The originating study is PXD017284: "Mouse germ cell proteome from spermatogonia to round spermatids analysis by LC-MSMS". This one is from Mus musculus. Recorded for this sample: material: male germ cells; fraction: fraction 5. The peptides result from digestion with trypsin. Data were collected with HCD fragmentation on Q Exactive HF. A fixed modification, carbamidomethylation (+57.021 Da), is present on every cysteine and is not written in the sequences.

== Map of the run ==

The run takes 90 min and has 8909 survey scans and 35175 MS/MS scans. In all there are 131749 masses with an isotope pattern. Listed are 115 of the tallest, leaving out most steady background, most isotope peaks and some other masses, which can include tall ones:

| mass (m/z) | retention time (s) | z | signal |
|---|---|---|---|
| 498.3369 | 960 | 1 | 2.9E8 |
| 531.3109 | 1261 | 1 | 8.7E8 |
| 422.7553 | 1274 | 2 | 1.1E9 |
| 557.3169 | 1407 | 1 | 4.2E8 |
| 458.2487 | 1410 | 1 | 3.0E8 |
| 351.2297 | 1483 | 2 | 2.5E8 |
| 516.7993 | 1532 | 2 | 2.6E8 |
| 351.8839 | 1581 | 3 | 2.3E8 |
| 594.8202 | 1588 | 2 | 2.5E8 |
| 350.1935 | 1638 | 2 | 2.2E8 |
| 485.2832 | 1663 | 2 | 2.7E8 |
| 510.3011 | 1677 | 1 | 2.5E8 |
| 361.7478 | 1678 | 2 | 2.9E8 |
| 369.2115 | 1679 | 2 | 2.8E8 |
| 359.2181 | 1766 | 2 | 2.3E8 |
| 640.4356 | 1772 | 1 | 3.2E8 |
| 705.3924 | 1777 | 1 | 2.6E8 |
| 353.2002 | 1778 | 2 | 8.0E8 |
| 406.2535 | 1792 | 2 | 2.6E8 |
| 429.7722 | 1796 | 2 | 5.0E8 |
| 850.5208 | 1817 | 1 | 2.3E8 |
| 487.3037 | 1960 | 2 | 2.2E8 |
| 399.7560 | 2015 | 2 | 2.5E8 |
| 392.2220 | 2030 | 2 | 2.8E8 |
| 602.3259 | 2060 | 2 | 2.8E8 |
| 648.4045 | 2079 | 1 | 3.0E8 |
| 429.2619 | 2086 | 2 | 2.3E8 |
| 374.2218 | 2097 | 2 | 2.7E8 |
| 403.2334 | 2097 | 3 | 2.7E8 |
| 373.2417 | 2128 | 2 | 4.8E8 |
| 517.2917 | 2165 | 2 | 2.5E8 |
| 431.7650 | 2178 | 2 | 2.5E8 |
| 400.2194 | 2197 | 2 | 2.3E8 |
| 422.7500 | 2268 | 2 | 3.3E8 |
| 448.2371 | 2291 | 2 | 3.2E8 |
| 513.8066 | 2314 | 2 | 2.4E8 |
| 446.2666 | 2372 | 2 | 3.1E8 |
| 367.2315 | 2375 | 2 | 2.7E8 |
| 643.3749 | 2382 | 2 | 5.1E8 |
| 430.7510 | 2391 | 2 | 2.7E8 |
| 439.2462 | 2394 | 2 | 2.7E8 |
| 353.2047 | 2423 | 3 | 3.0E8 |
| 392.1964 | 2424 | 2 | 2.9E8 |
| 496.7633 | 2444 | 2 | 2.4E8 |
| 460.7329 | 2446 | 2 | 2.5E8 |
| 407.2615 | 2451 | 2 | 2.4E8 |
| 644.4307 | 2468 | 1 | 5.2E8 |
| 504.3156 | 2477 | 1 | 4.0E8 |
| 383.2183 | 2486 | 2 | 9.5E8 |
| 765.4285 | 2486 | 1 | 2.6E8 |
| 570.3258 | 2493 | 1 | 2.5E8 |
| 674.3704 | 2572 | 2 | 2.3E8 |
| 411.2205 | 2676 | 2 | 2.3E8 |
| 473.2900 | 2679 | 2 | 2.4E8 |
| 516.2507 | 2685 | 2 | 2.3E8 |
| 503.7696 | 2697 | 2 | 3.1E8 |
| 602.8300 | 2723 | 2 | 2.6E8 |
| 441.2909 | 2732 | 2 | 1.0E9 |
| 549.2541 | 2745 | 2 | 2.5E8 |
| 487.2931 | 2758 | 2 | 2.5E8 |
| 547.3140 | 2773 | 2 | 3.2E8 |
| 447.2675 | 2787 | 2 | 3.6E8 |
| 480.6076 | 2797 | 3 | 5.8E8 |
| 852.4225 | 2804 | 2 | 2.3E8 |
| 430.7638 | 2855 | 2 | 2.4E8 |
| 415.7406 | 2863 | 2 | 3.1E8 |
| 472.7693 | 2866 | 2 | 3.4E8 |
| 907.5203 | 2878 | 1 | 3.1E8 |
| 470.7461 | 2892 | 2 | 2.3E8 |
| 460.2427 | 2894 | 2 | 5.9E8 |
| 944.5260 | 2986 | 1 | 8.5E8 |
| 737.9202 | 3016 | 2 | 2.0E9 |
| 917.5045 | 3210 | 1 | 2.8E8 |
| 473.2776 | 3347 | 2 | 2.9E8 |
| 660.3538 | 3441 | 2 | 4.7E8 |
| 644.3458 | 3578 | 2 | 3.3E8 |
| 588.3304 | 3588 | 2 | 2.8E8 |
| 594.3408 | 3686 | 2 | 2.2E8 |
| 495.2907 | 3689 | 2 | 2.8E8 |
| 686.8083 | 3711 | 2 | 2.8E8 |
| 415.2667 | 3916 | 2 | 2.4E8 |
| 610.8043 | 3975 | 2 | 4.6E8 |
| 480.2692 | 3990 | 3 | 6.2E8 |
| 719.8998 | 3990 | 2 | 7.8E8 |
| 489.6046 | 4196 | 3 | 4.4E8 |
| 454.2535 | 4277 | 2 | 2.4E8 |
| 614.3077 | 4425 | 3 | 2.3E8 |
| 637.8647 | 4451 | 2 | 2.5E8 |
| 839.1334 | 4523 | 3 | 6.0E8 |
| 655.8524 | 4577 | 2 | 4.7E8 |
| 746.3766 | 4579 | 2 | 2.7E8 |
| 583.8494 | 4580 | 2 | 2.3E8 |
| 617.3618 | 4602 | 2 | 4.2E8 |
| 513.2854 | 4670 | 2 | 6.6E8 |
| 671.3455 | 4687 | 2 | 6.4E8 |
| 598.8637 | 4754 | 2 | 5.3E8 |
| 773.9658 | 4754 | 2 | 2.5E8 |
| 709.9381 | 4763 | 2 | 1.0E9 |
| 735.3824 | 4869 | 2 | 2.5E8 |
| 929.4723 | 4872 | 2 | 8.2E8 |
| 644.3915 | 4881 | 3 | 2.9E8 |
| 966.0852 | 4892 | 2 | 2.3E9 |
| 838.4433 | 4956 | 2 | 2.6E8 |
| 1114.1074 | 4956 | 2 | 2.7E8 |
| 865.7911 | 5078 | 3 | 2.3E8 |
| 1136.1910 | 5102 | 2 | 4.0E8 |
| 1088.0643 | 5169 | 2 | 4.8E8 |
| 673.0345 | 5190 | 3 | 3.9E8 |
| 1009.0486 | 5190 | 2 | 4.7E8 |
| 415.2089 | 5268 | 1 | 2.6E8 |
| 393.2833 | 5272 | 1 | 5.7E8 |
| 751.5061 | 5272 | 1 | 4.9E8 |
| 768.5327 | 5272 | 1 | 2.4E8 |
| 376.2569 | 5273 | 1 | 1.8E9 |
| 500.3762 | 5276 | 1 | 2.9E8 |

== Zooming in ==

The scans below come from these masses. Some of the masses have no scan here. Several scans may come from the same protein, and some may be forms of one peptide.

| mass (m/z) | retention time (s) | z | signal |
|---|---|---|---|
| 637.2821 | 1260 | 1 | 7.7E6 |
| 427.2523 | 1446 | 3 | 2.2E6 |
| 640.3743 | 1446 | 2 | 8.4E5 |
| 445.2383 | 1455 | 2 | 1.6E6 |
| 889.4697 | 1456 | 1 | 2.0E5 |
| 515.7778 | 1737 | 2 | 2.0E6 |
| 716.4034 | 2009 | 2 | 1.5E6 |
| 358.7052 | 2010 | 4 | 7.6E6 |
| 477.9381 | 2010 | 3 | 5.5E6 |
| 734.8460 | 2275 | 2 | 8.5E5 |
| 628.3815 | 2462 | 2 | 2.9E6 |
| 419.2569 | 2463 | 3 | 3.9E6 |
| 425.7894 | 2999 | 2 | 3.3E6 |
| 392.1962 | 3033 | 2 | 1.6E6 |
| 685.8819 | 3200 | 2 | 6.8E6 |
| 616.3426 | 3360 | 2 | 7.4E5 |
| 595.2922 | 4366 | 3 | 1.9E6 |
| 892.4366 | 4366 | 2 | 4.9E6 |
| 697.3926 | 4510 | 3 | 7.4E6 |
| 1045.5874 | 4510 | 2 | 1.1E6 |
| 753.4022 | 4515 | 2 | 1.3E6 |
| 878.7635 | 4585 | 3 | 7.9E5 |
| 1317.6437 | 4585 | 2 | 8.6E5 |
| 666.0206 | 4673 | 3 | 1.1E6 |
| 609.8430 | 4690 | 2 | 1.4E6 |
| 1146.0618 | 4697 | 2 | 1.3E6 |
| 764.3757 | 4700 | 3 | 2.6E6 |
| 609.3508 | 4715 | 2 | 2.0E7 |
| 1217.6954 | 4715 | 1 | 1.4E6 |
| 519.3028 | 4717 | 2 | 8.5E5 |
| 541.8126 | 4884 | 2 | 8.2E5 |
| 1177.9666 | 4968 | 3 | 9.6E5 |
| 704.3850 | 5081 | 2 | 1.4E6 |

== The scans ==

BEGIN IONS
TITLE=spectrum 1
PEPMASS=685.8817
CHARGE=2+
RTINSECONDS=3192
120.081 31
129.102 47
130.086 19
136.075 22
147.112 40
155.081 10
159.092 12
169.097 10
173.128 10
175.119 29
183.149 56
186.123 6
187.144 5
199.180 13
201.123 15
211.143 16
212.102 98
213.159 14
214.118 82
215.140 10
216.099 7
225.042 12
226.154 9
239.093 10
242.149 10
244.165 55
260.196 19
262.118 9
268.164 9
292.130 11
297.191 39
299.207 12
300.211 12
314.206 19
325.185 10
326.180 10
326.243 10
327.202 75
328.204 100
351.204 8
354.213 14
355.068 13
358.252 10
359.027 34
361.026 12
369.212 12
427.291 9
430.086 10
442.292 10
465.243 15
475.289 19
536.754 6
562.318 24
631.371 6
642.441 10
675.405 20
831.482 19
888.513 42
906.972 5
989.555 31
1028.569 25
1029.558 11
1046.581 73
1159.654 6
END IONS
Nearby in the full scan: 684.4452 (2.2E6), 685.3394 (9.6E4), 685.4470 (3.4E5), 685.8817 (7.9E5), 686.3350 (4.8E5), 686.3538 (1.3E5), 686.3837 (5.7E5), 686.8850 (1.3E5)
Fragment matches: y1 +K = 147.112 | y2 +I = 260.196 | y4 +SQ = 475.289 | y5 +S = 562.318 | y6 +L = 675.405 | y8 +GV = 831.482 | y9 +G = 888.513 | y10 +T = 989.555 | y11 +G = 1046.581 | y12 +L = 1159.654 | b3 +GGP = 212.102 | b4 +L = 325.185 | y1-H2O = 129.102 | y1-NH3 = 130.086 | y11-H2O = 1028.569 | y11-NH3 = 1029.558 | b6-H2O = 465.243 | a4 = 297.191 | int. GGV = 214.118 | int. GTG = 216.099 | int. GPL = 268.164 | int. GGVL = 327.202 | int. PLGT = 369.212
Ranked matches:
* GGPLGTGGVLSSQIK [near certain, 99%]
Protein: Intraflagellar transport protein 74 homolog (Ift74, Q8BKE9)

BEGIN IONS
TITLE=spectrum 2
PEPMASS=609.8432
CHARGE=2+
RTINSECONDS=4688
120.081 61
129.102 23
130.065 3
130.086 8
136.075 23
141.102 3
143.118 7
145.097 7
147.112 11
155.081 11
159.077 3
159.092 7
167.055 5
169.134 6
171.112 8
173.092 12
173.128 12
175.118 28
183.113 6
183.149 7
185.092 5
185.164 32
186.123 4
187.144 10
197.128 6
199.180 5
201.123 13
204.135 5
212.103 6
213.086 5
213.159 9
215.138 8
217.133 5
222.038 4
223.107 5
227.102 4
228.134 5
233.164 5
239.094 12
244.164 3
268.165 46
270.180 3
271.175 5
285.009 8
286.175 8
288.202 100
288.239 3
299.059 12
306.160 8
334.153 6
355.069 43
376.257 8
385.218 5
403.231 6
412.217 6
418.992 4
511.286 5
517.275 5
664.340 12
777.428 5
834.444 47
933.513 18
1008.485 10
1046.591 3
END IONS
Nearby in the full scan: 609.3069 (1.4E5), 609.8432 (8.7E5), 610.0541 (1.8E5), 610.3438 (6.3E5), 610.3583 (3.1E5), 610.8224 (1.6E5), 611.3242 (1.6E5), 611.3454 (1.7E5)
Fragment matches: y1 +R = 175.118 | y2 +L = 288.202 | y3 +N(deam) = 403.231 | y4 +N = 517.275 | y5 +F = 664.340 | y6 +L = 777.428 | y7 +G = 834.444 | y8 +V = 933.513 | y9 +L = 1046.591 | b2 +AT = 173.092 | b3 +L = 286.175 | y2-NH3 = 271.175 | y3-H2O = 385.218 | b2-H2O = 155.081 | b3-H2O = 268.165 | a2 = 145.097 | int. GL-CO = 143.118 | int. GL = 171.112 | int. LV-CO = 185.164 | int. TL-CO = 187.144 | int. TL-H2O = 197.128 | int. LV = 213.159 | int. TL = 215.138 | int. LVG = 270.180 | immonium F = 120.081
Ranked matches:
* ATLVGLFNN(deam)LR [near certain, 98%]
Protein: Stimulated by retinoic acid gene 8 protein (Stra8, P70278)

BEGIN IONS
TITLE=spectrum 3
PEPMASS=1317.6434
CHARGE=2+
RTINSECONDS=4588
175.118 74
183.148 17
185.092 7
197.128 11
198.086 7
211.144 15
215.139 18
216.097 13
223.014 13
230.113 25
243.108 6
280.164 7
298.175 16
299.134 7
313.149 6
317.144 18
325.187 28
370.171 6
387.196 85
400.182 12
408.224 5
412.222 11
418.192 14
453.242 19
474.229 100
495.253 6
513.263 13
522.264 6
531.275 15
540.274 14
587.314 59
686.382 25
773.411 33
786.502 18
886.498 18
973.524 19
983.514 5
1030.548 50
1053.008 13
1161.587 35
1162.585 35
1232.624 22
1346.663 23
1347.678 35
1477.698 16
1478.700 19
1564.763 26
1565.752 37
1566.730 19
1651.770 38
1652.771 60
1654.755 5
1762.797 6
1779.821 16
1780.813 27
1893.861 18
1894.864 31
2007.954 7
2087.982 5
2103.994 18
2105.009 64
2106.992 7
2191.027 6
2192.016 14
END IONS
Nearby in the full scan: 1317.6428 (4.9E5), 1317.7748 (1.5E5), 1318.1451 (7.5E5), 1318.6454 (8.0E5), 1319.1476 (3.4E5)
Fragment matches: y1 +R = 175.118 | y3 +PD = 387.196 | y4 +S = 474.229 | y5 +L = 587.314 | y6 +V = 686.382 | y7 +S = 773.411 | y8 +L = 886.498 | y9 +S = 973.524 | y10 +G = 1030.548 | y11 +M = 1161.587 | y12 +A = 1232.624 | y13 +N = 1346.663 | y14 +M = 1477.698 | y15 +S = 1564.763 | y16 +S = 1651.770 | y17 +Q = 1779.821 | y18 +N = 1893.861 | y20 +PL = 2103.994 | y21 +S = 2191.027 | b2 +IT = 215.139 | b5 +TQS = 531.275 | b9 = 983.514 | y3-NH3 = 370.171 | y17-NH3 = 1762.797 | b2-H2O = 197.128 | b3-H2O = 298.175 | b5-H2O = 513.263 | int. PL-CO = 183.148 | int. SP = 185.092 | int. QS-H2O = 198.086 | int. PL = 211.144 | int. QS = 216.097 | int. TQ = 230.113 | int. NQ = 243.108 | int. TQS-H2O = 299.134 | int. QSP = 313.149 | int. TQS = 317.144 | int. PLN = 325.187 | int. TTQS = 418.192 | int. PLNQ = 453.242 | int. PLNQS = 540.274 | y11 13C = 1162.585 | y13 13C = 1347.678 | y14 13C = 1478.700 | y16 13C = 1652.771 | y17 13C = 1780.813 | y18 13C = 1894.864 | y21 13C = 2192.016
Ranked matches:
* ITTQSPLNQSSMNAMGSLSVLSPDR [near certain, 99%]
Protein: Stalled ribosome sensor GCN1 (Gcn1, E9PVA8)

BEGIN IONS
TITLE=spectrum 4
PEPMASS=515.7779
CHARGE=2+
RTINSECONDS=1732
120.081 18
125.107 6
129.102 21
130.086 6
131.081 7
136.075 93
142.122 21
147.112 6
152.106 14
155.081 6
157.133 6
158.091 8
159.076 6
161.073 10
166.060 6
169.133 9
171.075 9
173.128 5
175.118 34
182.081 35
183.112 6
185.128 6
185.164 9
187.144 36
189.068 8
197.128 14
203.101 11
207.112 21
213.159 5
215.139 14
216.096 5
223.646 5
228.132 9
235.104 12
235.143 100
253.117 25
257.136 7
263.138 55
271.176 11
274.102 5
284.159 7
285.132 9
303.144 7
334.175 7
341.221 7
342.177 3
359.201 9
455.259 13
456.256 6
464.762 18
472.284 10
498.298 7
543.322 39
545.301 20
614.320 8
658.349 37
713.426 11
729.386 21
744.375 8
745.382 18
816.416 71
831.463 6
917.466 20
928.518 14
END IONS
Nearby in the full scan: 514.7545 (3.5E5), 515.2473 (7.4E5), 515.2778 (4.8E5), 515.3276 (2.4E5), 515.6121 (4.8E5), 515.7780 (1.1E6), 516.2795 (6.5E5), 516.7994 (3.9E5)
Fragment matches: y2 +PS = 203.101 | y3 +R = 359.201 | y4 +L = 472.284 | y5 +A = 543.322 | y6 +D = 658.349 | y7 +A = 729.386 | y8 +S = 816.416 | y9 +T = 917.466 | b2 +LT = 215.139 | y3-NH3 = 342.177 | y4-NH3 = 455.259 | b2-H2O = 197.128 | b3-H2O = 284.159 | a2 = 187.144 | int. SAD = 274.102 | int. DALR = 456.256
Ranked matches:
* LTSADALRPS [near certain, 99%]
Protein: Stalled ribosome sensor GCN1 (Gcn1, E9PVA8)

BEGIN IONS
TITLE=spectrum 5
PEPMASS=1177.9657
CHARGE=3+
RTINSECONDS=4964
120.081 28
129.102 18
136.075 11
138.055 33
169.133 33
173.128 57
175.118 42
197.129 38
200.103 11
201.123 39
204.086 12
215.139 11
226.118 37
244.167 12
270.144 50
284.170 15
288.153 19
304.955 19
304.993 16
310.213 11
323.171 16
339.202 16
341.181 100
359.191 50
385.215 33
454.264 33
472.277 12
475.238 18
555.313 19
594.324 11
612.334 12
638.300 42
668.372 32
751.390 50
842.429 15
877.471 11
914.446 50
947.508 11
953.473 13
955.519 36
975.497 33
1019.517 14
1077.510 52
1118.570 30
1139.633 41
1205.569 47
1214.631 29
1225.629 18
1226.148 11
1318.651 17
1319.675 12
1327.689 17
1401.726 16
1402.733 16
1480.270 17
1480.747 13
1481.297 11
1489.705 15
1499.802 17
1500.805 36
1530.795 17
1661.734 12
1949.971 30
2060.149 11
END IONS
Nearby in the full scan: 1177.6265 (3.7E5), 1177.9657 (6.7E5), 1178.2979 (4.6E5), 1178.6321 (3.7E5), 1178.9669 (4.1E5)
Fragment matches: y2 +HK = 284.170 | y3 +T = 385.215 | y6 +PSV = 668.372 | y8 +SS = 842.429 | y9 +L = 955.519 | y11 +AI = 1139.633 | y13 +FD = 1401.726 | y14 +V = 1500.805 | y19 = 1949.971 | y19(2+) = 975.497 | y22(2+) +AQS = 1118.570 | y24(2+) +TL = 1225.629 | y27(2+) +QLL = 1402.733 | b2 +SL = 201.123 | b3 +S = 288.153 | b4 +A = 359.191 | b5 +L = 472.277 | y1-H2O = 129.102 | b3-H2O = 270.144 | b4-H2O = 341.181 | b5-H2O = 454.264 | b6-H2O = 555.313 | b7-H2O = 612.334 | a2 = 173.128 | int. LT-H2O = 197.129 | int. AQ = 200.103 | int. LT = 215.139 | int. PQ = 226.118 | int. PQL = 339.202 | immonium F = 120.081
Ranked matches:
* SLSALTGPQLLTLAQSPAGSHVFDAILSSPSVTHK isolated at M+1 [likely, 70%]
* SLSALTGPQ(deam)LLTLAQSPAGSHVFDAILSSPSVTHK [long shot, 20%]
The 1 Da shift has two readings: isotope or deamidation.
Protein: Nucleolar protein 9 (Nop9, Q8BMC4)

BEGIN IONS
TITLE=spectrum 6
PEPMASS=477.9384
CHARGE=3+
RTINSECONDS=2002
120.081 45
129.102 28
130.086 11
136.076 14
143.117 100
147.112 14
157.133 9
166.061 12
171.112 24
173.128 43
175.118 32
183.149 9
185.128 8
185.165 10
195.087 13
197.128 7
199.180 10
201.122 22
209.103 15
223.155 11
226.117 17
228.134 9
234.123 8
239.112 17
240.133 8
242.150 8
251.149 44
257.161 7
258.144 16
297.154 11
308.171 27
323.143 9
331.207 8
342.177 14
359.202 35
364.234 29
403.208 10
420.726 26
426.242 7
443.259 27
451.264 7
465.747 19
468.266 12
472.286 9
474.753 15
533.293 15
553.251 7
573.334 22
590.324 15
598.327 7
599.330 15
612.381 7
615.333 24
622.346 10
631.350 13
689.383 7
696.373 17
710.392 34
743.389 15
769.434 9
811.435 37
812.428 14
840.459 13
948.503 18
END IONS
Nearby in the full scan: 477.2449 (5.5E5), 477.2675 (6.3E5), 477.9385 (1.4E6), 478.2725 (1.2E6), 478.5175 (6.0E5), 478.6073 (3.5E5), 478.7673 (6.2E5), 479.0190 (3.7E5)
Fragment matches: y1 +R = 175.118 | y3 +PS = 359.202 | y4 +I = 472.286 | y5 +T = 573.334 | y6 +H = 710.392 | y7 +T = 811.435 | y8 +H = 948.503 | y8(2+) = 474.753 | y11(2+) +SLL = 631.350 | b2 +AV = 171.112 | b3 +S = 258.144 | y3-NH3 = 342.177 | y4-NH3(2+) = 228.134 | y8-H2O(2+) = 465.747 | y11-H2O(2+) = 622.346 | b3-H2O = 240.133 | a2 = 143.117 | int. LLH = 364.234 | int. SLLH = 451.264
Ranked matches:
* AVSLLHTHTIPSR [near certain, 99%]
Protein: Stalled ribosome sensor GCN1 (Gcn1, E9PVA8)

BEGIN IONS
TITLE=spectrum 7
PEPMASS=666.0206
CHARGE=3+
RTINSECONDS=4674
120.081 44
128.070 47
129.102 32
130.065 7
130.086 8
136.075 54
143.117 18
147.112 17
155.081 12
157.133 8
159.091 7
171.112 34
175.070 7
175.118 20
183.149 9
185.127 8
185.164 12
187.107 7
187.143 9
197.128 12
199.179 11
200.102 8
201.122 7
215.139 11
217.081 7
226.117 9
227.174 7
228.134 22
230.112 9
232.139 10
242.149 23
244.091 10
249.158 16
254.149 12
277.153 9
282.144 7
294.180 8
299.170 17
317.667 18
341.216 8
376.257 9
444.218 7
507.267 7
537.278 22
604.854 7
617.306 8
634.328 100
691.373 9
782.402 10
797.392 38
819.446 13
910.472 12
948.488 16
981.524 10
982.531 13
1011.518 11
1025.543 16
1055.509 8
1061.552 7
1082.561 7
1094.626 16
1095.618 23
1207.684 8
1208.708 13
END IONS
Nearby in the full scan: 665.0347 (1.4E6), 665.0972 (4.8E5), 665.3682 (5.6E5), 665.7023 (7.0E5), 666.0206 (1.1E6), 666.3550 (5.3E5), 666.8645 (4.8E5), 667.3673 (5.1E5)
Fragment matches: y1 +R = 175.118 | y5 = 537.278 | y6 +P = 634.328 | y6(2+) = 317.667 | y7 +Y = 797.392 | y8 +L = 910.472 | y9 +T = 1011.518 | y10 +A = 1082.561 | y19(2+) = 948.488 | b2 +VA = 171.112 | b3 +A = 242.149 | y6-NH3 = 617.306 | b9-H2O = 782.402 | a2 = 143.117 | int. PG = 155.081 | int. AL-CO = 157.133 | int. AL = 185.127 | int. TL-CO = 187.143 | int. TL-H2O = 197.128 | int. TL = 215.139 | int. PGA = 226.117 | int. LY-CO = 249.158 | int. LY = 277.153 | immonium F = 120.081 | immonium Y = 136.075
Ranked matches:
* VAALEASGTLATLYPGAFSR isolated at M+1 [near certain, 99%]
Protein: MMS19 nucleotide excision repair protein homolog (Mms19, Q9D071)

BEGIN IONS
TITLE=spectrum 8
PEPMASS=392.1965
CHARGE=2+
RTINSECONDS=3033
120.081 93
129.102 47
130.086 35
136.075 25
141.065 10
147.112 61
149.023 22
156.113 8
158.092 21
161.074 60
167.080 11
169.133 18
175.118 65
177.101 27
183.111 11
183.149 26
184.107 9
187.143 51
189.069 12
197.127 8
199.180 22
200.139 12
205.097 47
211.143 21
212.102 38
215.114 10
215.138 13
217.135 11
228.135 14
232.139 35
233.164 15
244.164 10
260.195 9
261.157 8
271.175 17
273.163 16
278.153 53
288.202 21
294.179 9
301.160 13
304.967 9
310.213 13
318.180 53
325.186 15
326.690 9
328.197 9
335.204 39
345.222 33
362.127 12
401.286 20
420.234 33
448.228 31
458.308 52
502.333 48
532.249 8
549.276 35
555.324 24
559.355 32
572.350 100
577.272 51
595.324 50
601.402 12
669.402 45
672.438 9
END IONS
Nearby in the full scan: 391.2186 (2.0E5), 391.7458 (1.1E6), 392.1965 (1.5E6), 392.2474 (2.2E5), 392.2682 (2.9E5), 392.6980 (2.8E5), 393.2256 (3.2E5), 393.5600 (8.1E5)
Fragment matches: y1 +K = 147.112 | y2 +M = 278.153 | y5 +GFL = 595.324 | b2 +GM = 189.069 | y1-H2O = 129.102 | y1-NH3 = 130.086 | a2 = 161.074 | int. GFL = 318.180 | immonium F = 120.081
Ranked matches:
* GMGFLMK [likely, 65%]
Protein: Stalled ribosome sensor GCN1 (Gcn1, E9PVA8), if the peptide is right
Probably co-isolated: LPNLLGR [z=2] - y1 = 175.118 | b2 = 211.143 | y2 = 232.139 | b3 = 325.186 | y3 = 345.222 | y4 = 458.308 | y5 = 572.350 | y6 = 669.402

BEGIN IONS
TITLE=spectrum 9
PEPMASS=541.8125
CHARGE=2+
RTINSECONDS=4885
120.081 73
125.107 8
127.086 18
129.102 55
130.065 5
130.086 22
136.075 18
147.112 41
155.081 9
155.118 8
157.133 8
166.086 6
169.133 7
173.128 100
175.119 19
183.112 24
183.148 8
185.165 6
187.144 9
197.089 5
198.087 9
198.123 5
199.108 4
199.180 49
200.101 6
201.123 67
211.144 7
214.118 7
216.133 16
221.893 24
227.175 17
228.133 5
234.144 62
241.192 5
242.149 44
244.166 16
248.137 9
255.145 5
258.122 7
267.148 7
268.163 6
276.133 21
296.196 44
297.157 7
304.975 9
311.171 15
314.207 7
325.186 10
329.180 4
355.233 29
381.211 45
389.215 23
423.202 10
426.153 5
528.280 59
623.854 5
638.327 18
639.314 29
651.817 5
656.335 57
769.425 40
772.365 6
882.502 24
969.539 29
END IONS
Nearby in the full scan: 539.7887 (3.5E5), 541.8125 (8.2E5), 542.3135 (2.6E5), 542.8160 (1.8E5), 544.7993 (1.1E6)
Fragment matches: y1 +K = 147.112 | y2 +S = 234.144 | y3 +F = 381.211 | y4 +F = 528.280 | y5 +Q = 656.335 | y6 +I = 769.425 | y7 +L = 882.502 | y8 +S = 969.539 | b2 +LS = 201.123 | b3 +L = 314.207 | y1-H2O = 129.102 | y1-NH3 = 130.086 | y2-H2O = 216.133 | y5-H2O = 638.327 | y5-NH3 = 639.314 | b2-H2O = 183.112 | b3-H2O = 296.196 | a2 = 173.128 | int. LI-CO = 199.180 | int. LI = 227.175 | int. IQ = 242.149 | int. QF-CO = 248.137 | int. QF = 276.133 | int. LIQ = 355.233 | int. IQF = 389.215 | int. QFF = 423.202 | immonium F = 120.081
Ranked matches:
* LSLIQFFSK [near certain, 99%]
Protein: Retinoblastoma-like protein 1 (Rbl1, Q64701)

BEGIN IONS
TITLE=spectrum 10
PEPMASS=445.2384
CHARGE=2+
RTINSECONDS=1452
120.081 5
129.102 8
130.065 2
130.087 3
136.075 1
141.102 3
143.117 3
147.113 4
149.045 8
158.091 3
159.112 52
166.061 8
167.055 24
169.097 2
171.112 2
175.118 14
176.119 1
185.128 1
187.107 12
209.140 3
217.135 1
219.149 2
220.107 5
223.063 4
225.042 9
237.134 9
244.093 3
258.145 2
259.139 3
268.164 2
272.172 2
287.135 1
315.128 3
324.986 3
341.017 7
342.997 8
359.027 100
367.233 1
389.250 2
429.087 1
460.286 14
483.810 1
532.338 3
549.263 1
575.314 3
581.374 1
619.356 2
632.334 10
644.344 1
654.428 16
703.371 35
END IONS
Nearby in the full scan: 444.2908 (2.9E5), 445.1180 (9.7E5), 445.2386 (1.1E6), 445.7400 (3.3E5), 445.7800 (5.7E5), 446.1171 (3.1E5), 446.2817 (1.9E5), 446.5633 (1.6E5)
Fragment matches: y1 +R = 175.118 | y3 +LT = 389.250 | y4 +A = 460.286 | y5 +D = 575.314 | y6 +G = 632.334 | y7 +A = 703.371 | b2 +SV = 187.107 | b3 +A = 258.145 | y1-NH3 = 158.091 | y2-NH3 = 259.139 | b2-H2O = 169.097 | a2 = 159.112 | int. AGD = 244.093 | int. AGDA = 315.128
Ranked matches:
* SVAGDALTR [near certain, 99%]
Protein: Stalled ribosome sensor GCN1 (Gcn1, E9PVA8)

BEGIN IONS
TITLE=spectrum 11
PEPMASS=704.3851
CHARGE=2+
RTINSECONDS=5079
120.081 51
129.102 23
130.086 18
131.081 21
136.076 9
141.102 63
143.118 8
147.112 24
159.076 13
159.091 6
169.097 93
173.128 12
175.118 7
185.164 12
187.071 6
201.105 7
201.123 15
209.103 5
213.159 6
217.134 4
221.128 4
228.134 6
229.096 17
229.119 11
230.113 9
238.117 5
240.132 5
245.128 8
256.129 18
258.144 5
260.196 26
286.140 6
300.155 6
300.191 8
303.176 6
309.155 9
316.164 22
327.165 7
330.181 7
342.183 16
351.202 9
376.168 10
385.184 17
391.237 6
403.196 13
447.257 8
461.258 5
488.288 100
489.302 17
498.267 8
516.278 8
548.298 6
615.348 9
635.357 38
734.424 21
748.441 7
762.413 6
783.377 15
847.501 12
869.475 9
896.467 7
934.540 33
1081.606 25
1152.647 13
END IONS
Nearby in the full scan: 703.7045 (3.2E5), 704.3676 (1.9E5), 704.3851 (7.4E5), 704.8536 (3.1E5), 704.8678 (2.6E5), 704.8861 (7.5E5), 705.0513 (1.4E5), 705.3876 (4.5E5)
Fragment matches: y1 +K = 147.112 | y2 +L = 260.196 | y3 +M = 391.237 | y4 +P = 488.288 | y5 +F = 635.357 | y6 +V = 734.424 | y7 +L = 847.501 | y8 +S = 934.540 | y9 +F = 1081.606 | y10 +A = 1152.647 | b2 +SA = 159.076 | b3 +P = 256.129 | b4 +A = 327.165 | y1-H2O = 129.102 | y1-NH3 = 130.086 | b3-H2O = 238.117 | b4-H2O = 309.155 | a2 = 131.081 | a3 = 228.134 | int. AP-CO = 141.102 | int. AP = 169.097 | int. SL-CO = 173.128 | int. LV-CO = 185.164 | int. SL = 201.123 | int. LV = 213.159 | int. FP-CO = 217.134 | int. APA = 240.132 | int. FP = 245.128 | int. SLV = 300.191 | int. PAF = 316.164 | int. PML = 342.183 | int. FPM = 376.168 | int. PAFS = 403.196 | int. FSLV = 447.257 | int. PAFSL = 516.278 | int. PAFSLV = 615.348 | immonium F = 120.081
Ranked matches:
* SAPAFSLVFPMLK [near certain, 99%]
Protein: Stalled ribosome sensor GCN1 (Gcn1, E9PVA8)

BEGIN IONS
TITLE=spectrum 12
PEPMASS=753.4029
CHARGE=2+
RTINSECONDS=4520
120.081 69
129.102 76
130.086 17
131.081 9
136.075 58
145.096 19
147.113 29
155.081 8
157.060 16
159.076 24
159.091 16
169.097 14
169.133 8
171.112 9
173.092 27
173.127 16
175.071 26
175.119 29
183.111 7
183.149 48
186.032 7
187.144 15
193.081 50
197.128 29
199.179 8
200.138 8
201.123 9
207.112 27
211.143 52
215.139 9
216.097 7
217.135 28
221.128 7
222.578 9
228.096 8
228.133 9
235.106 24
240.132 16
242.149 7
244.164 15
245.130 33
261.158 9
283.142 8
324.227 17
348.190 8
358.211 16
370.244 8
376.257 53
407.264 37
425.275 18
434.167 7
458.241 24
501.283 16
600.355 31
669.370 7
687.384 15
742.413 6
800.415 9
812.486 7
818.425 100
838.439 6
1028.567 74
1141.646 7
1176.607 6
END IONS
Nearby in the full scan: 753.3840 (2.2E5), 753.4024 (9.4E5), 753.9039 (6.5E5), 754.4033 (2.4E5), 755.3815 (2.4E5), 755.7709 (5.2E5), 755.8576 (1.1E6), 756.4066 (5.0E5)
Fragment matches: y2 +SS = 193.081 | b3 +KQL = 370.244 | b4 +M = 501.283 | b5 +V = 600.355 | b6 +S = 687.384 | b7 +M = 818.425 | b8(2+) +P = 458.241 | b9 +L = 1028.567 | b10 +L = 1141.646 | y2-H2O = 175.071 | b2-NH3 = 240.132 | b6-H2O = 669.370 | b7-H2O = 800.415 | int. PLL = 324.227 | int. PLLT = 425.275
Ranked matches:
* KQLMVSMPLLTASS [near certain, 99%]
Protein: PIH1 domain-containing protein 1 (Pih1d1, Q9CQJ2)

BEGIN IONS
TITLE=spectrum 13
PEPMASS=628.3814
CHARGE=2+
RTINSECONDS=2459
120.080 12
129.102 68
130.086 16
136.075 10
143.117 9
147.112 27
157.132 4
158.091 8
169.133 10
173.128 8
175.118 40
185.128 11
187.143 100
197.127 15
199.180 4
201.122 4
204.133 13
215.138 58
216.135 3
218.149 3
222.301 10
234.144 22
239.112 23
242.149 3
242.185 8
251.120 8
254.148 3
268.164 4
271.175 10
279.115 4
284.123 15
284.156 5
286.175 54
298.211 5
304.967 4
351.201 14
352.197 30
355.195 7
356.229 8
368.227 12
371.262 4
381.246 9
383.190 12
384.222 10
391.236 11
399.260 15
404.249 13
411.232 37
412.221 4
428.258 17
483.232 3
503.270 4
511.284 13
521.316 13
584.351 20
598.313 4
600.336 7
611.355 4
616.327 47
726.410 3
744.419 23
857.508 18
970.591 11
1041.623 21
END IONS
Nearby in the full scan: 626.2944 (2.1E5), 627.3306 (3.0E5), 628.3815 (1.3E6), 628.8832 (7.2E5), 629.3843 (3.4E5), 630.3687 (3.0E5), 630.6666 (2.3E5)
Fragment matches: y1 +K = 147.112 | y2 +S = 234.144 | y4 +AV = 404.249 | y6 +PD = 616.327 | y7 +K = 744.419 | y8 +I = 857.508 | y9 +L = 970.591 | y10 +A = 1041.623 | y10(2+) = 521.316 | b2 +TL = 215.138 | b3 +A = 286.175 | b4 +L = 399.260 | y1-H2O = 129.102 | y1-NH3 = 130.086 | y2-H2O = 216.135 | y6-H2O = 598.313 | y7-H2O = 726.410 | b2-H2O = 197.127 | b3-H2O = 268.164 | b4-H2O = 381.246 | a2 = 187.143 | a4 = 371.262 | int. LA-CO = 157.132 | int. LA = 185.128 | int. IK = 242.185 | int. PDA = 284.123 | int. LAL = 298.211 | int. PDAV = 383.190 | int. KPDA = 412.221
Ranked matches:
* TLALIKPDAVSK [near certain, 99%]
Protein: Nucleoside diphosphate kinase homolog 7 (Nme7, Q9QXL8)

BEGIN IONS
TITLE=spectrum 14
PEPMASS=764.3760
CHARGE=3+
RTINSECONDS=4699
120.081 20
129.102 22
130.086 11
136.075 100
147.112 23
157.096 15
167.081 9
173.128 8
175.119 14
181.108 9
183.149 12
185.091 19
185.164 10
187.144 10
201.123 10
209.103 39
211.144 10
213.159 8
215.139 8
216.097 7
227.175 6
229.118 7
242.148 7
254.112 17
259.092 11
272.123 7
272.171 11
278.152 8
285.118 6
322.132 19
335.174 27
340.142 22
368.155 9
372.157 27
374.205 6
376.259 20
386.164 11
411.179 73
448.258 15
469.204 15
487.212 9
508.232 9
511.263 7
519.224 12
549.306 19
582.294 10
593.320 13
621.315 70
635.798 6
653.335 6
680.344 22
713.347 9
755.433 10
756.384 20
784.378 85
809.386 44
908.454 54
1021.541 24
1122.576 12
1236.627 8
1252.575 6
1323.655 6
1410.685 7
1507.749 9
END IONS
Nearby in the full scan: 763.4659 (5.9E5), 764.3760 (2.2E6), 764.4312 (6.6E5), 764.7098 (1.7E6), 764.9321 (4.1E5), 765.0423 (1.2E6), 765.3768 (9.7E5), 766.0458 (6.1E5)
Fragment matches: y1 +K = 147.112 | y2 +M = 278.152 | y3 +G = 335.174 | y4 +L = 448.258 | y5 +T = 549.306 | y6 +M = 680.344 | y7 +E = 809.386 | y8 +V = 908.454 | y9 +L = 1021.541 | y10 +T = 1122.576 | y11 +N = 1236.627 | y12 +S = 1323.655 | y13 +S = 1410.685 | y14 +P = 1507.749 | b2 +HA = 209.103 | b3 +M = 340.142 | b4 +A = 411.179 | b5 +P = 508.232 | b6 +I = 621.315 | b7 +Y = 784.378 | b12(2+) = 635.798 | y1-H2O = 129.102 | y1-NH3 = 130.086 | b3-H2O = 322.132 | b12-H2O = 1252.575 | a2 = 181.108 | a6 = 593.320 | a7 = 756.384 | int. PS-CO = 157.096 | int. PS-H2O = 167.081 | int. PI-CO = 183.149 | int. PS = 185.091 | int. LV-CO = 185.164 | int. TL-CO = 187.144 | int. VE-CO = 201.123 | int. PI = 211.144 | int. LV = 213.159 | int. TL = 215.139 | int. NT = 216.097 | int. VE = 229.118 | int. PSS-H2O = 254.112 | int. PSS = 272.123 | int. PIY = 374.205 | int. PSSN = 386.164 | int. PSSNT = 487.212 | immonium Y = 136.075
Ranked matches:
* HAMAPIYPSSNTLVEMTLGMK [near certain, 99%]
Protein: Serine/threonine-protein kinase TBK1 (Tbk1, Q9WUN2)

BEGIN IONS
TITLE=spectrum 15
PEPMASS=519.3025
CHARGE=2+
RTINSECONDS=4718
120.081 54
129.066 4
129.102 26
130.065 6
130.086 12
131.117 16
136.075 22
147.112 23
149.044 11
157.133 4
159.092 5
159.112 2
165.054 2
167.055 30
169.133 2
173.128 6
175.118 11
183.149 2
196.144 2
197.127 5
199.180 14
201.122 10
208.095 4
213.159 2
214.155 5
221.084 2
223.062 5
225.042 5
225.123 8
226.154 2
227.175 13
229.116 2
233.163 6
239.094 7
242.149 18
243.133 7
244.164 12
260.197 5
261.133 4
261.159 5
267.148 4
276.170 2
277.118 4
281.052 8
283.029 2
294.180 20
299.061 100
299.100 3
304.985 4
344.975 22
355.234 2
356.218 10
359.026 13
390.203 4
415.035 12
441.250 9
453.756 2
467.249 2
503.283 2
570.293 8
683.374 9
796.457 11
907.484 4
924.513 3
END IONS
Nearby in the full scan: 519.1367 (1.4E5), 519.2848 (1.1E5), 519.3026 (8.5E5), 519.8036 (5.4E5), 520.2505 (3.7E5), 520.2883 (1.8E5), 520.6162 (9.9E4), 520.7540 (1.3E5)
Fragment matches: y1 +K = 147.112 | y2 +F = 294.180 | y3 +F = 441.250 | y4 +E = 570.293 | y5 +I = 683.374 | y6 +I = 796.457 | y7 +Q = 924.513 | b2 +IQ = 242.149 | b3 +I = 355.234 | y1-H2O = 129.102 | y1-NH3 = 130.086 | y2-H2O = 276.170 | y7-NH3 = 907.484 | y7-H2O(2+) = 453.756 | b2-NH3 = 225.123 | a2 = 214.155 | int. IIE = 356.218 | int. IEF = 390.203 | int. IIEF = 503.283 | immonium F = 120.081
Ranked matches:
* IQIIEFFK [near certain, 99%]
Protein: Stimulated by retinoic acid gene 8 protein (Stra8, P70278)

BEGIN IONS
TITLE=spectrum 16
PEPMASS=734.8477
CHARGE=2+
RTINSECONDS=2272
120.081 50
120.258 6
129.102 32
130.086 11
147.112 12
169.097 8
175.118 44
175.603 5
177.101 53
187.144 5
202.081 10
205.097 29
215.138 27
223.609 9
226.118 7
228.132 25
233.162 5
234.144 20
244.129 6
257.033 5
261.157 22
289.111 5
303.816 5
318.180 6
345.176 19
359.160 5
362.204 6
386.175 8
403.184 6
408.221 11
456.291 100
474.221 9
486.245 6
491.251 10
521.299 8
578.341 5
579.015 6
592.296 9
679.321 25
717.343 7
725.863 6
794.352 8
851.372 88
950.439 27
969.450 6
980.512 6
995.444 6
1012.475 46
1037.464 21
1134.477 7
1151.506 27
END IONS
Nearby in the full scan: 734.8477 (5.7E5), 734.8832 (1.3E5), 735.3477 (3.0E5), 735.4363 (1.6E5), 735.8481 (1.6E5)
Fragment matches: y1 +K = 147.112 | y2 +S = 234.144 | y4 +QE = 491.251 | y5 +T = 592.296 | y6 +S = 679.321 | y7 +D = 794.352 | y8 +G = 851.372 | y9 +V = 950.439 | y10 +S = 1037.464 | y11 +N = 1151.506 | b2 +GF = 205.097 | b3 +I = 318.180 | y1-H2O = 129.102 | y1-NH3 = 130.086 | y3-H2O = 345.176 | y4-NH3 = 474.221 | y11-NH3 = 1134.477 | a2 = 177.101 | int. NS = 202.081 | int. SVG-H2O = 226.118 | int. IN = 228.132 | int. FI-CO = 233.162 | int. SVG = 244.129 | int. FI = 261.157 | immonium F = 120.081
Ranked matches:
* GFINSVGDSTQESK [near certain, 99%]
Protein: BRO1 domain-containing protein BROX (Brox, Q8K2Q7)

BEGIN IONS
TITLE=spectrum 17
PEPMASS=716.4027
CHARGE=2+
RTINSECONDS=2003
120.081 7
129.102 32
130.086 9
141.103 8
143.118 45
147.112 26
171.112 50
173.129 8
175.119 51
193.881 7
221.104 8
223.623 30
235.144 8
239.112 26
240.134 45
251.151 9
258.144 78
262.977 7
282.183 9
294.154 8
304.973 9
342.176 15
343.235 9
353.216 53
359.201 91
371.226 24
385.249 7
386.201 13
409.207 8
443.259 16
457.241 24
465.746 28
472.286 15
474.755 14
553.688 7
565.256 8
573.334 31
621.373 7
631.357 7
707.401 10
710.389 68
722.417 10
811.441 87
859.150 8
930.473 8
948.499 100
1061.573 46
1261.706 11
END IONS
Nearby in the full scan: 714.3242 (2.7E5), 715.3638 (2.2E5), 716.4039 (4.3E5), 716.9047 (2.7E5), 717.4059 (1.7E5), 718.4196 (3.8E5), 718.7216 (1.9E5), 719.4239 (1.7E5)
The same neutral mass as scan 6, in a different charge state and at about the same time. Recurring here: that scan's y3, y4, y5, y6, y7, y8, y8(2+) and y11(2+).
Fragment matches: y1 +R = 175.119 | y3 +PS = 359.201 | y4 +I = 472.286 | y5 +T = 573.334 | y6 +H = 710.389 | y7 +T = 811.441 | y8 +H = 948.499 | y8(2+) = 474.755 | y9 +L = 1061.573 | y11 +SL = 1261.706 | y11(2+) = 631.357 | b2 +AV = 171.112 | b3 +S = 258.144 | b4 +L = 371.226 | b6 +LH = 621.373 | b7 +T = 722.417 | y3-NH3 = 342.176 | y8-H2O = 930.473 | y8-H2O(2+) = 465.746 | b3-H2O = 240.134 | b4-H2O = 353.216 | a2 = 143.118 | a4 = 343.235 | precursor-H2O(2+) = 707.401 | int. HT-H2O = 221.104 | int. HT = 239.112 | int. LH = 251.151
Ranked matches:
* AVSLLHTHTIPSR [near certain, 99%]
Protein: Stalled ribosome sensor GCN1 (Gcn1, E9PVA8)

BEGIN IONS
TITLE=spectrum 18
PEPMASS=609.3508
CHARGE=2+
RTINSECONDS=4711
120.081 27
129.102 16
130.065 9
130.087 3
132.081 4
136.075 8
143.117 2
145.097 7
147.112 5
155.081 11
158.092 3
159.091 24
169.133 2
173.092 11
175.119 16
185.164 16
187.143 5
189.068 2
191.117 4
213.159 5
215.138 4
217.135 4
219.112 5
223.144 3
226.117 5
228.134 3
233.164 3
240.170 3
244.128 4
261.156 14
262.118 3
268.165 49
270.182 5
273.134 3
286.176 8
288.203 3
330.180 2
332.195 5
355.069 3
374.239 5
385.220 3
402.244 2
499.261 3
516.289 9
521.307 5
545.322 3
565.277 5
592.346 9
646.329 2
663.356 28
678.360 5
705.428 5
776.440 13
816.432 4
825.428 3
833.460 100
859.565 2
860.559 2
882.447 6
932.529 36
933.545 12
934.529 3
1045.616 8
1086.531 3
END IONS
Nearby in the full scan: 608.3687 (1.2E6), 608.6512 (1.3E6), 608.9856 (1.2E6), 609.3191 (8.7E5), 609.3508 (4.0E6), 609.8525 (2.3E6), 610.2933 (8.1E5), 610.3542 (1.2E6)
Relative to scan 2, the neutral mass is about 0.98 Da lighter. The peaks in common include scan 2's b2, b3, y1 and y2. Shifted by that mass: that scan's y3 to 402.244, y4 to 516.289, y5 to 663.356, y6 to 776.440, y7 to 833.460.
Fragment matches: y1 +R = 175.119 | y2 +L = 288.203 | y3 +N = 402.244 | y4 +N = 516.289 | y5 +F = 663.356 | y6 +L = 776.440 | y7 +G = 833.460 | y8 +V = 932.529 | y9 +L = 1045.616 | b2 +AT = 173.092 | b3 +L = 286.176 | y1-NH3 = 158.092 | y3-NH3 = 385.220 | y4-NH3 = 499.261 | y5-NH3 = 646.329 | y7-NH3 = 816.432 | b2-H2O = 155.081 | b3-H2O = 268.165 | a2 = 145.097 | int. LV-CO = 185.164 | int. TL-CO = 187.143 | int. LV = 213.159 | int. TL = 215.138 | int. NL = 228.134 | int. FN = 262.118 | int. LVG = 270.182 | immonium F = 120.081
Ranked matches:
* ATLVGLFNNLR [near certain, 99%]
Protein: Stimulated by retinoic acid gene 8 protein (Stra8, P70278)

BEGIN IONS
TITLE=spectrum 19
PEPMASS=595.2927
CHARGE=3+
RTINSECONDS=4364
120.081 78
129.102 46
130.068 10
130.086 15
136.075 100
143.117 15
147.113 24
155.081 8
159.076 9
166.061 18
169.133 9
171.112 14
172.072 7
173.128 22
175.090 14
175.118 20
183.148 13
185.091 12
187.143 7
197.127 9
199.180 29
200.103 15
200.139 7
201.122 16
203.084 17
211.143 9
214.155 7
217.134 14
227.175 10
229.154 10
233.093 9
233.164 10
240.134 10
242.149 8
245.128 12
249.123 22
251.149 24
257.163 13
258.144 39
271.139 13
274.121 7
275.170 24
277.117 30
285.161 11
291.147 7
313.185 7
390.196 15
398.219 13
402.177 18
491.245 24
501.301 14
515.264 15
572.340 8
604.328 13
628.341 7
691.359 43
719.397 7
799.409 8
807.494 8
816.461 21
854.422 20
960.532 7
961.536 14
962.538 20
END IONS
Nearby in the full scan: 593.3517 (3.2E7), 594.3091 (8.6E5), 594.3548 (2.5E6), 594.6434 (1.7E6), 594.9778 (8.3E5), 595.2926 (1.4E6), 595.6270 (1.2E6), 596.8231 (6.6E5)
Fragment matches: y1 +K = 147.113 | y2 +Q = 275.170 | y3 +D = 390.196 | y4 +T = 491.245 | y5 +L = 604.328 | y6 +S = 691.359 | y7 +Y = 854.422 | b2 +MA = 203.084 | b3 +A = 274.121 | b4 +Q = 402.177 | b5 +I = 515.264 | b6 +I = 628.341 | b8 +GN = 799.409 | y1-H2O = 129.102 | y1-NH3 = 130.086 | y2-NH3 = 258.144 | a2 = 175.090 | int. AAQ = 271.139 | int. AQI = 313.185 | immonium Y = 136.075
Ranked matches:
* MAAQIIGNMYSLTDQK [near certain, 99%]
Protein: Stalled ribosome sensor GCN1 (Gcn1, E9PVA8)

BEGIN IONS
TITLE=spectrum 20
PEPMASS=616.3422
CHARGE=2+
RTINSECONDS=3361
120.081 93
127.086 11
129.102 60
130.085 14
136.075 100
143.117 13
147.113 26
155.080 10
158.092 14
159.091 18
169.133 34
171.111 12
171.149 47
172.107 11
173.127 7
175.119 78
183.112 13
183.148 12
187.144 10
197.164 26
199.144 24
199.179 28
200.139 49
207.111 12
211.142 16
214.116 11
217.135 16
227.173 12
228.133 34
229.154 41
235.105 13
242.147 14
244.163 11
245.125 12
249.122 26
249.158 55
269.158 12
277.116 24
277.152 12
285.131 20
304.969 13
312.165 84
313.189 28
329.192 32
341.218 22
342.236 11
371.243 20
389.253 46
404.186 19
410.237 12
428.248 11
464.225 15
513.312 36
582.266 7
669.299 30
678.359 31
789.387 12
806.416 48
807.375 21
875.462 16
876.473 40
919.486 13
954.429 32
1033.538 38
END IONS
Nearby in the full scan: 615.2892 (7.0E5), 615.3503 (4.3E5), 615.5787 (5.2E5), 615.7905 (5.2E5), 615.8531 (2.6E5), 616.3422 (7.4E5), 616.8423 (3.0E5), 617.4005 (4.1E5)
Fragment matches: y1 +R = 175.119 | y4 +AMS = 464.225 | y6 +TI = 678.359 | y7 +Q = 806.416 | y8 +I = 919.486 | y9 +N = 1033.538 | b2 +VV = 199.144 | b3 +N = 313.189 | y1-NH3 = 158.092 | y2-NH3 = 245.125 | y7-NH3 = 789.387 | a2 = 171.149
Ranked matches:
* VVNIQTIAMSR [near certain, 99%]
Protein: AP-4 complex subunit beta-1 (Ap4b1, Q9WV76)

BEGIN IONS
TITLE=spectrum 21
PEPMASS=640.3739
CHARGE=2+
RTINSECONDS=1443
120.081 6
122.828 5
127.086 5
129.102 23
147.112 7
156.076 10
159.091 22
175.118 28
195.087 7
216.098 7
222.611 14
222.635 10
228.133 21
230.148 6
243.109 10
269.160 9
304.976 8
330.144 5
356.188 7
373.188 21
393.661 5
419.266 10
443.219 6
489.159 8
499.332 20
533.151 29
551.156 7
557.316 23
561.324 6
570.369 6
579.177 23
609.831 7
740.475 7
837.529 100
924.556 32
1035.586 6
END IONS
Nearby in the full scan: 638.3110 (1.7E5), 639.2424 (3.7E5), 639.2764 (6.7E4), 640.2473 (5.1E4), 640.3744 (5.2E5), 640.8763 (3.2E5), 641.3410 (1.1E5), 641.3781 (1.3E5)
Fragment matches: y1 +R = 175.118 | y4 +PVK = 499.332 | y5 +A = 570.369 | y7 +GL = 740.475 | y8 +P = 837.529 | y8(2+) = 419.266 | y9 +S = 924.556 | b2 +LN = 228.133 | b3 +Q = 356.188 | b4 +S = 443.219 | y10-NH3 = 1035.586 | int. QS = 216.098 | int. NQ = 243.109
Ranked matches:
* LNQSPGLAPVKR [near certain, 99%]
Protein: Activity-dependent neuroprotector homeobox protein (Adnp, Q9Z103)

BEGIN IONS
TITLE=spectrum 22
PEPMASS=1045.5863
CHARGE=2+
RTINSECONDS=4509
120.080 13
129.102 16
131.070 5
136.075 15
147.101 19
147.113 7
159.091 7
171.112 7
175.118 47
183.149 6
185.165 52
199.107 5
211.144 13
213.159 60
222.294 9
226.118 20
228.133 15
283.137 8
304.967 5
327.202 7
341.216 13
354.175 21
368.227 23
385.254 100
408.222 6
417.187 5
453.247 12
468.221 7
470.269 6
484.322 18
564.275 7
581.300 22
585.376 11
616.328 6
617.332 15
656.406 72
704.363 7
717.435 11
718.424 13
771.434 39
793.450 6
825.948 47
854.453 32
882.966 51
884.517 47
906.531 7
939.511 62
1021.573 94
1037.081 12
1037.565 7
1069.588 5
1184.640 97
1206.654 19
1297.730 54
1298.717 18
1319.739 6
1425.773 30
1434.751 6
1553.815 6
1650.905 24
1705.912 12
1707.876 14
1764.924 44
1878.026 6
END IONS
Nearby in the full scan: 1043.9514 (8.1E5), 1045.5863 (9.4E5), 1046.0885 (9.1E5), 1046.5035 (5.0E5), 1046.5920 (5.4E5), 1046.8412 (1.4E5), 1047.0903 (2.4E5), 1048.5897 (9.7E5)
Fragment matches: y1 +R = 175.118 | y3 +PL = 385.254 | y4 +V = 484.322 | y5 +T = 585.376 | y6 +A = 656.406 | y7 +D = 771.434 | y8 +L = 884.517 | y9 +H = 1021.573 | y10 +Y = 1184.640 | y11 +L = 1297.730 | y12 +Q = 1425.773 | y13 +Q = 1553.815 | y14 +P = 1650.905 | y14(2+) = 825.948 | y15(2+) +G = 854.453 | y16 +G = 1764.924 | y16(2+) = 882.966 | y17 +I = 1878.026 | y17(2+) = 939.511 | b2 +LV = 213.159 | b8 = 793.450 | b9 +L = 906.531 | b10 +Y = 1069.588 | b11 +H = 1206.654 | b12 +L = 1319.739 | b13 +D = 1434.751 | b16 +ATV = 1705.912 | y3-NH3 = 368.227 | a2 = 185.165 | precursor-NH3(2+) = 1037.081 | int. IG = 171.112 | int. PL-CO = 183.149 | int. PL = 211.144 | int. PQ = 226.118 | int. IGG = 228.133 | int. GPQ = 283.137 | int. VIGG = 327.202 | int. PQQ = 354.175 | immonium Y = 136.075
Ranked matches:
* LVIGGPQQLYHLDATVPLR [near certain, 99%]
Protein: PIH1 domain-containing protein 1 (Pih1d1, Q9CQJ2)

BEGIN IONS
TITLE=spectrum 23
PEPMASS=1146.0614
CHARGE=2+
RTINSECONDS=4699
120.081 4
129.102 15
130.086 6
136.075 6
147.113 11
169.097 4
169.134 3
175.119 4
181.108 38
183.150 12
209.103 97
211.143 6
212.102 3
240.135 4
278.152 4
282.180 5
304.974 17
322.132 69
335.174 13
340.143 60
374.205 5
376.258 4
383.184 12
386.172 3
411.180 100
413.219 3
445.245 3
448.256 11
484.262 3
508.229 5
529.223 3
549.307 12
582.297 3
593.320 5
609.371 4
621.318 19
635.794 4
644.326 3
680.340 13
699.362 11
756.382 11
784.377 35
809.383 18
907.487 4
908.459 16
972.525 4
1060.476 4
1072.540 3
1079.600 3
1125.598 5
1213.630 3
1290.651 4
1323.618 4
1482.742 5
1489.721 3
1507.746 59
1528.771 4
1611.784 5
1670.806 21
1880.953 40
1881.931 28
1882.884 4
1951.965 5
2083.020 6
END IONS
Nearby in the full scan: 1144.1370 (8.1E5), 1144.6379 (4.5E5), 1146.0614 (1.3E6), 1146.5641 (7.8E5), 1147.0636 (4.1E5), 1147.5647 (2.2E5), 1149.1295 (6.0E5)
Same neutral mass as scan 14, in a different charge state and at about the same time. The peaks in common include that scan's y2, y3, y4, y5, y6, y7, y8 and y14.
Fragment matches: y1 +K = 147.113 | y2 +M = 278.152 | y3 +G = 335.174 | y4 +L = 448.256 | y5 +T = 549.307 | y6 +M = 680.340 | y7 +E = 809.383 | y8 +V = 908.459 | y14 = 1507.746 | y15 +Y = 1670.806 | y17 +PI = 1880.953 | y18 +A = 1951.965 | y19 +M = 2083.020 | b2 +HA = 209.103 | b3 +M = 340.143 | b4 +A = 411.180 | b5 +P = 508.229 | b6 +I = 621.318 | b7 +Y = 784.377 | b12(2+) = 635.794 | b14 +LV = 1482.742 | b15 +E = 1611.784 | y1-H2O = 129.102 | y1-NH3 = 130.086 | y14-H2O = 1489.721 | b3-H2O = 322.132 | a2 = 181.108 | a4 = 383.184 | a6 = 593.320 | a7 = 756.382 | int. AP = 169.097 | int. PI-CO = 183.150 | int. PI = 211.143 | int. API = 282.180 | int. PIY = 374.205 | int. MAPI = 413.219 | int. APIY = 445.245 | immonium Y = 136.075
Ranked matches:
* HAMAPIYPSSNTLVEMTLGMK [near certain, 99%]
Protein: Serine/threonine-protein kinase TBK1 (Tbk1, Q9WUN2)

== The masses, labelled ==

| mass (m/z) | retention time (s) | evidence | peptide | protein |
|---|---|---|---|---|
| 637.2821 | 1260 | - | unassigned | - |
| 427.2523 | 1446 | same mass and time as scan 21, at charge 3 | LNQSPGLAPVKR | Adnp |
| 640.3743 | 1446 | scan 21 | LNQSPGLAPVKR | Adnp |
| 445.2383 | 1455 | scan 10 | SVAGDALTR | Gcn1 |
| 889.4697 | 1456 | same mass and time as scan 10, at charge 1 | SVAGDALTR | Gcn1 |
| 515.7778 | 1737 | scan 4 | LTSADALRPS | Gcn1 |
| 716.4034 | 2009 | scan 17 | AVSLLHTHTIPSR | Gcn1 |
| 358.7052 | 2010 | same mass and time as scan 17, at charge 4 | AVSLLHTHTIPSR | Gcn1 |
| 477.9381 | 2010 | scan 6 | AVSLLHTHTIPSR | Gcn1 |
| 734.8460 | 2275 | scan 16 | GFINSVGDSTQESK | Brox |
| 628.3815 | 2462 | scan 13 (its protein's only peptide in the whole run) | TLALIKPDAVSK | Nme7 (rests on one peptide) |
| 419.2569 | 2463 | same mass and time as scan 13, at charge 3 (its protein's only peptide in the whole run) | TLALIKPDAVSK | Nme7 (rests on one peptide) |
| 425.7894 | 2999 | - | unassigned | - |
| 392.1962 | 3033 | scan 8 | GMGFLMK (uncertain) | Gcn1, if the peptide is right |
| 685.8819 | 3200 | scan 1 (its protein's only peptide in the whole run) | GGPLGTGGVLSSQIK | Ift74 (rests on one peptide) |
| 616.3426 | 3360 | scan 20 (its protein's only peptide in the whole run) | VVNIQTIAMSR | Ap4b1 (rests on one peptide) |
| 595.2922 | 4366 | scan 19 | MAAQIIGNMYSLTDQK | Gcn1 |
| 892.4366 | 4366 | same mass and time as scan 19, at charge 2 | MAAQIIGNMYSLTDQK | Gcn1 |
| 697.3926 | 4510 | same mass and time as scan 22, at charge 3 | LVIGGPQQLYHLDATVPLR | Pih1d1 |
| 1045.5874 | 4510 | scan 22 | LVIGGPQQLYHLDATVPLR | Pih1d1 |
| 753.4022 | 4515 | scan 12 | KQLMVSMPLLTASS | Pih1d1 |
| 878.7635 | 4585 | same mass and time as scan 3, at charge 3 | ITTQSPLNQSSMNAMGSLSVLSPDR | Gcn1 |
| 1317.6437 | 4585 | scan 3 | ITTQSPLNQSSMNAMGSLSVLSPDR | Gcn1 |
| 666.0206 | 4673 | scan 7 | VAALEASGTLATLYPGAFSR isolated at M+1 | Mms19 |
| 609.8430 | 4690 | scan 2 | ATLVGLFNN(deam)LR | Stra8 |
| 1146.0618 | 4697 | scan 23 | HAMAPIYPSSNTLVEMTLGMK | Tbk1 |
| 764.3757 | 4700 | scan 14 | HAMAPIYPSSNTLVEMTLGMK | Tbk1 |
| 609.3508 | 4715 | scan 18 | ATLVGLFNNLR | Stra8 |
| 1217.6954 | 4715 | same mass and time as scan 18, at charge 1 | ATLVGLFNNLR | Stra8 |
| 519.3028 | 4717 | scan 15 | IQIIEFFK | Stra8 |
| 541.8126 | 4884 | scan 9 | LSLIQFFSK | Rbl1 |
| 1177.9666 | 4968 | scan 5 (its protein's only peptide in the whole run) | SLSALTGPQLLTLAQSPAGSHVFDAILSSPSVTHK isolated at M+1 (uncertain) | Nop9 (rests on one peptide) |
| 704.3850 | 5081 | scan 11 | SAPAFSLVFPMLK | Gcn1 |

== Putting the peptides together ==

- Scans 2, 15 and 18: 2 peptides of Stimulated by retinoic acid gene 8 protein (Stra8, P70278). These scans cover residues 41-51 and 353-360 of its 393 residues.
- Scans 3, 4, 6, 10, 11, 17 and 19: 6 peptides of Stalled ribosome sensor GCN1 (Gcn1, E9PVA8). These scans cover residues 713-737, 950-962, 974-986, 1634-1649, 2099-2107 and 2293-2302 of its 2671 residues. Scan 8 may belong here too.
- Scans 12 and 22: 2 peptides of PIH1 domain-containing protein 1 (Pih1d1, Q9CQJ2). These scans cover residues 244-262 and 277-290 of its 290 residues.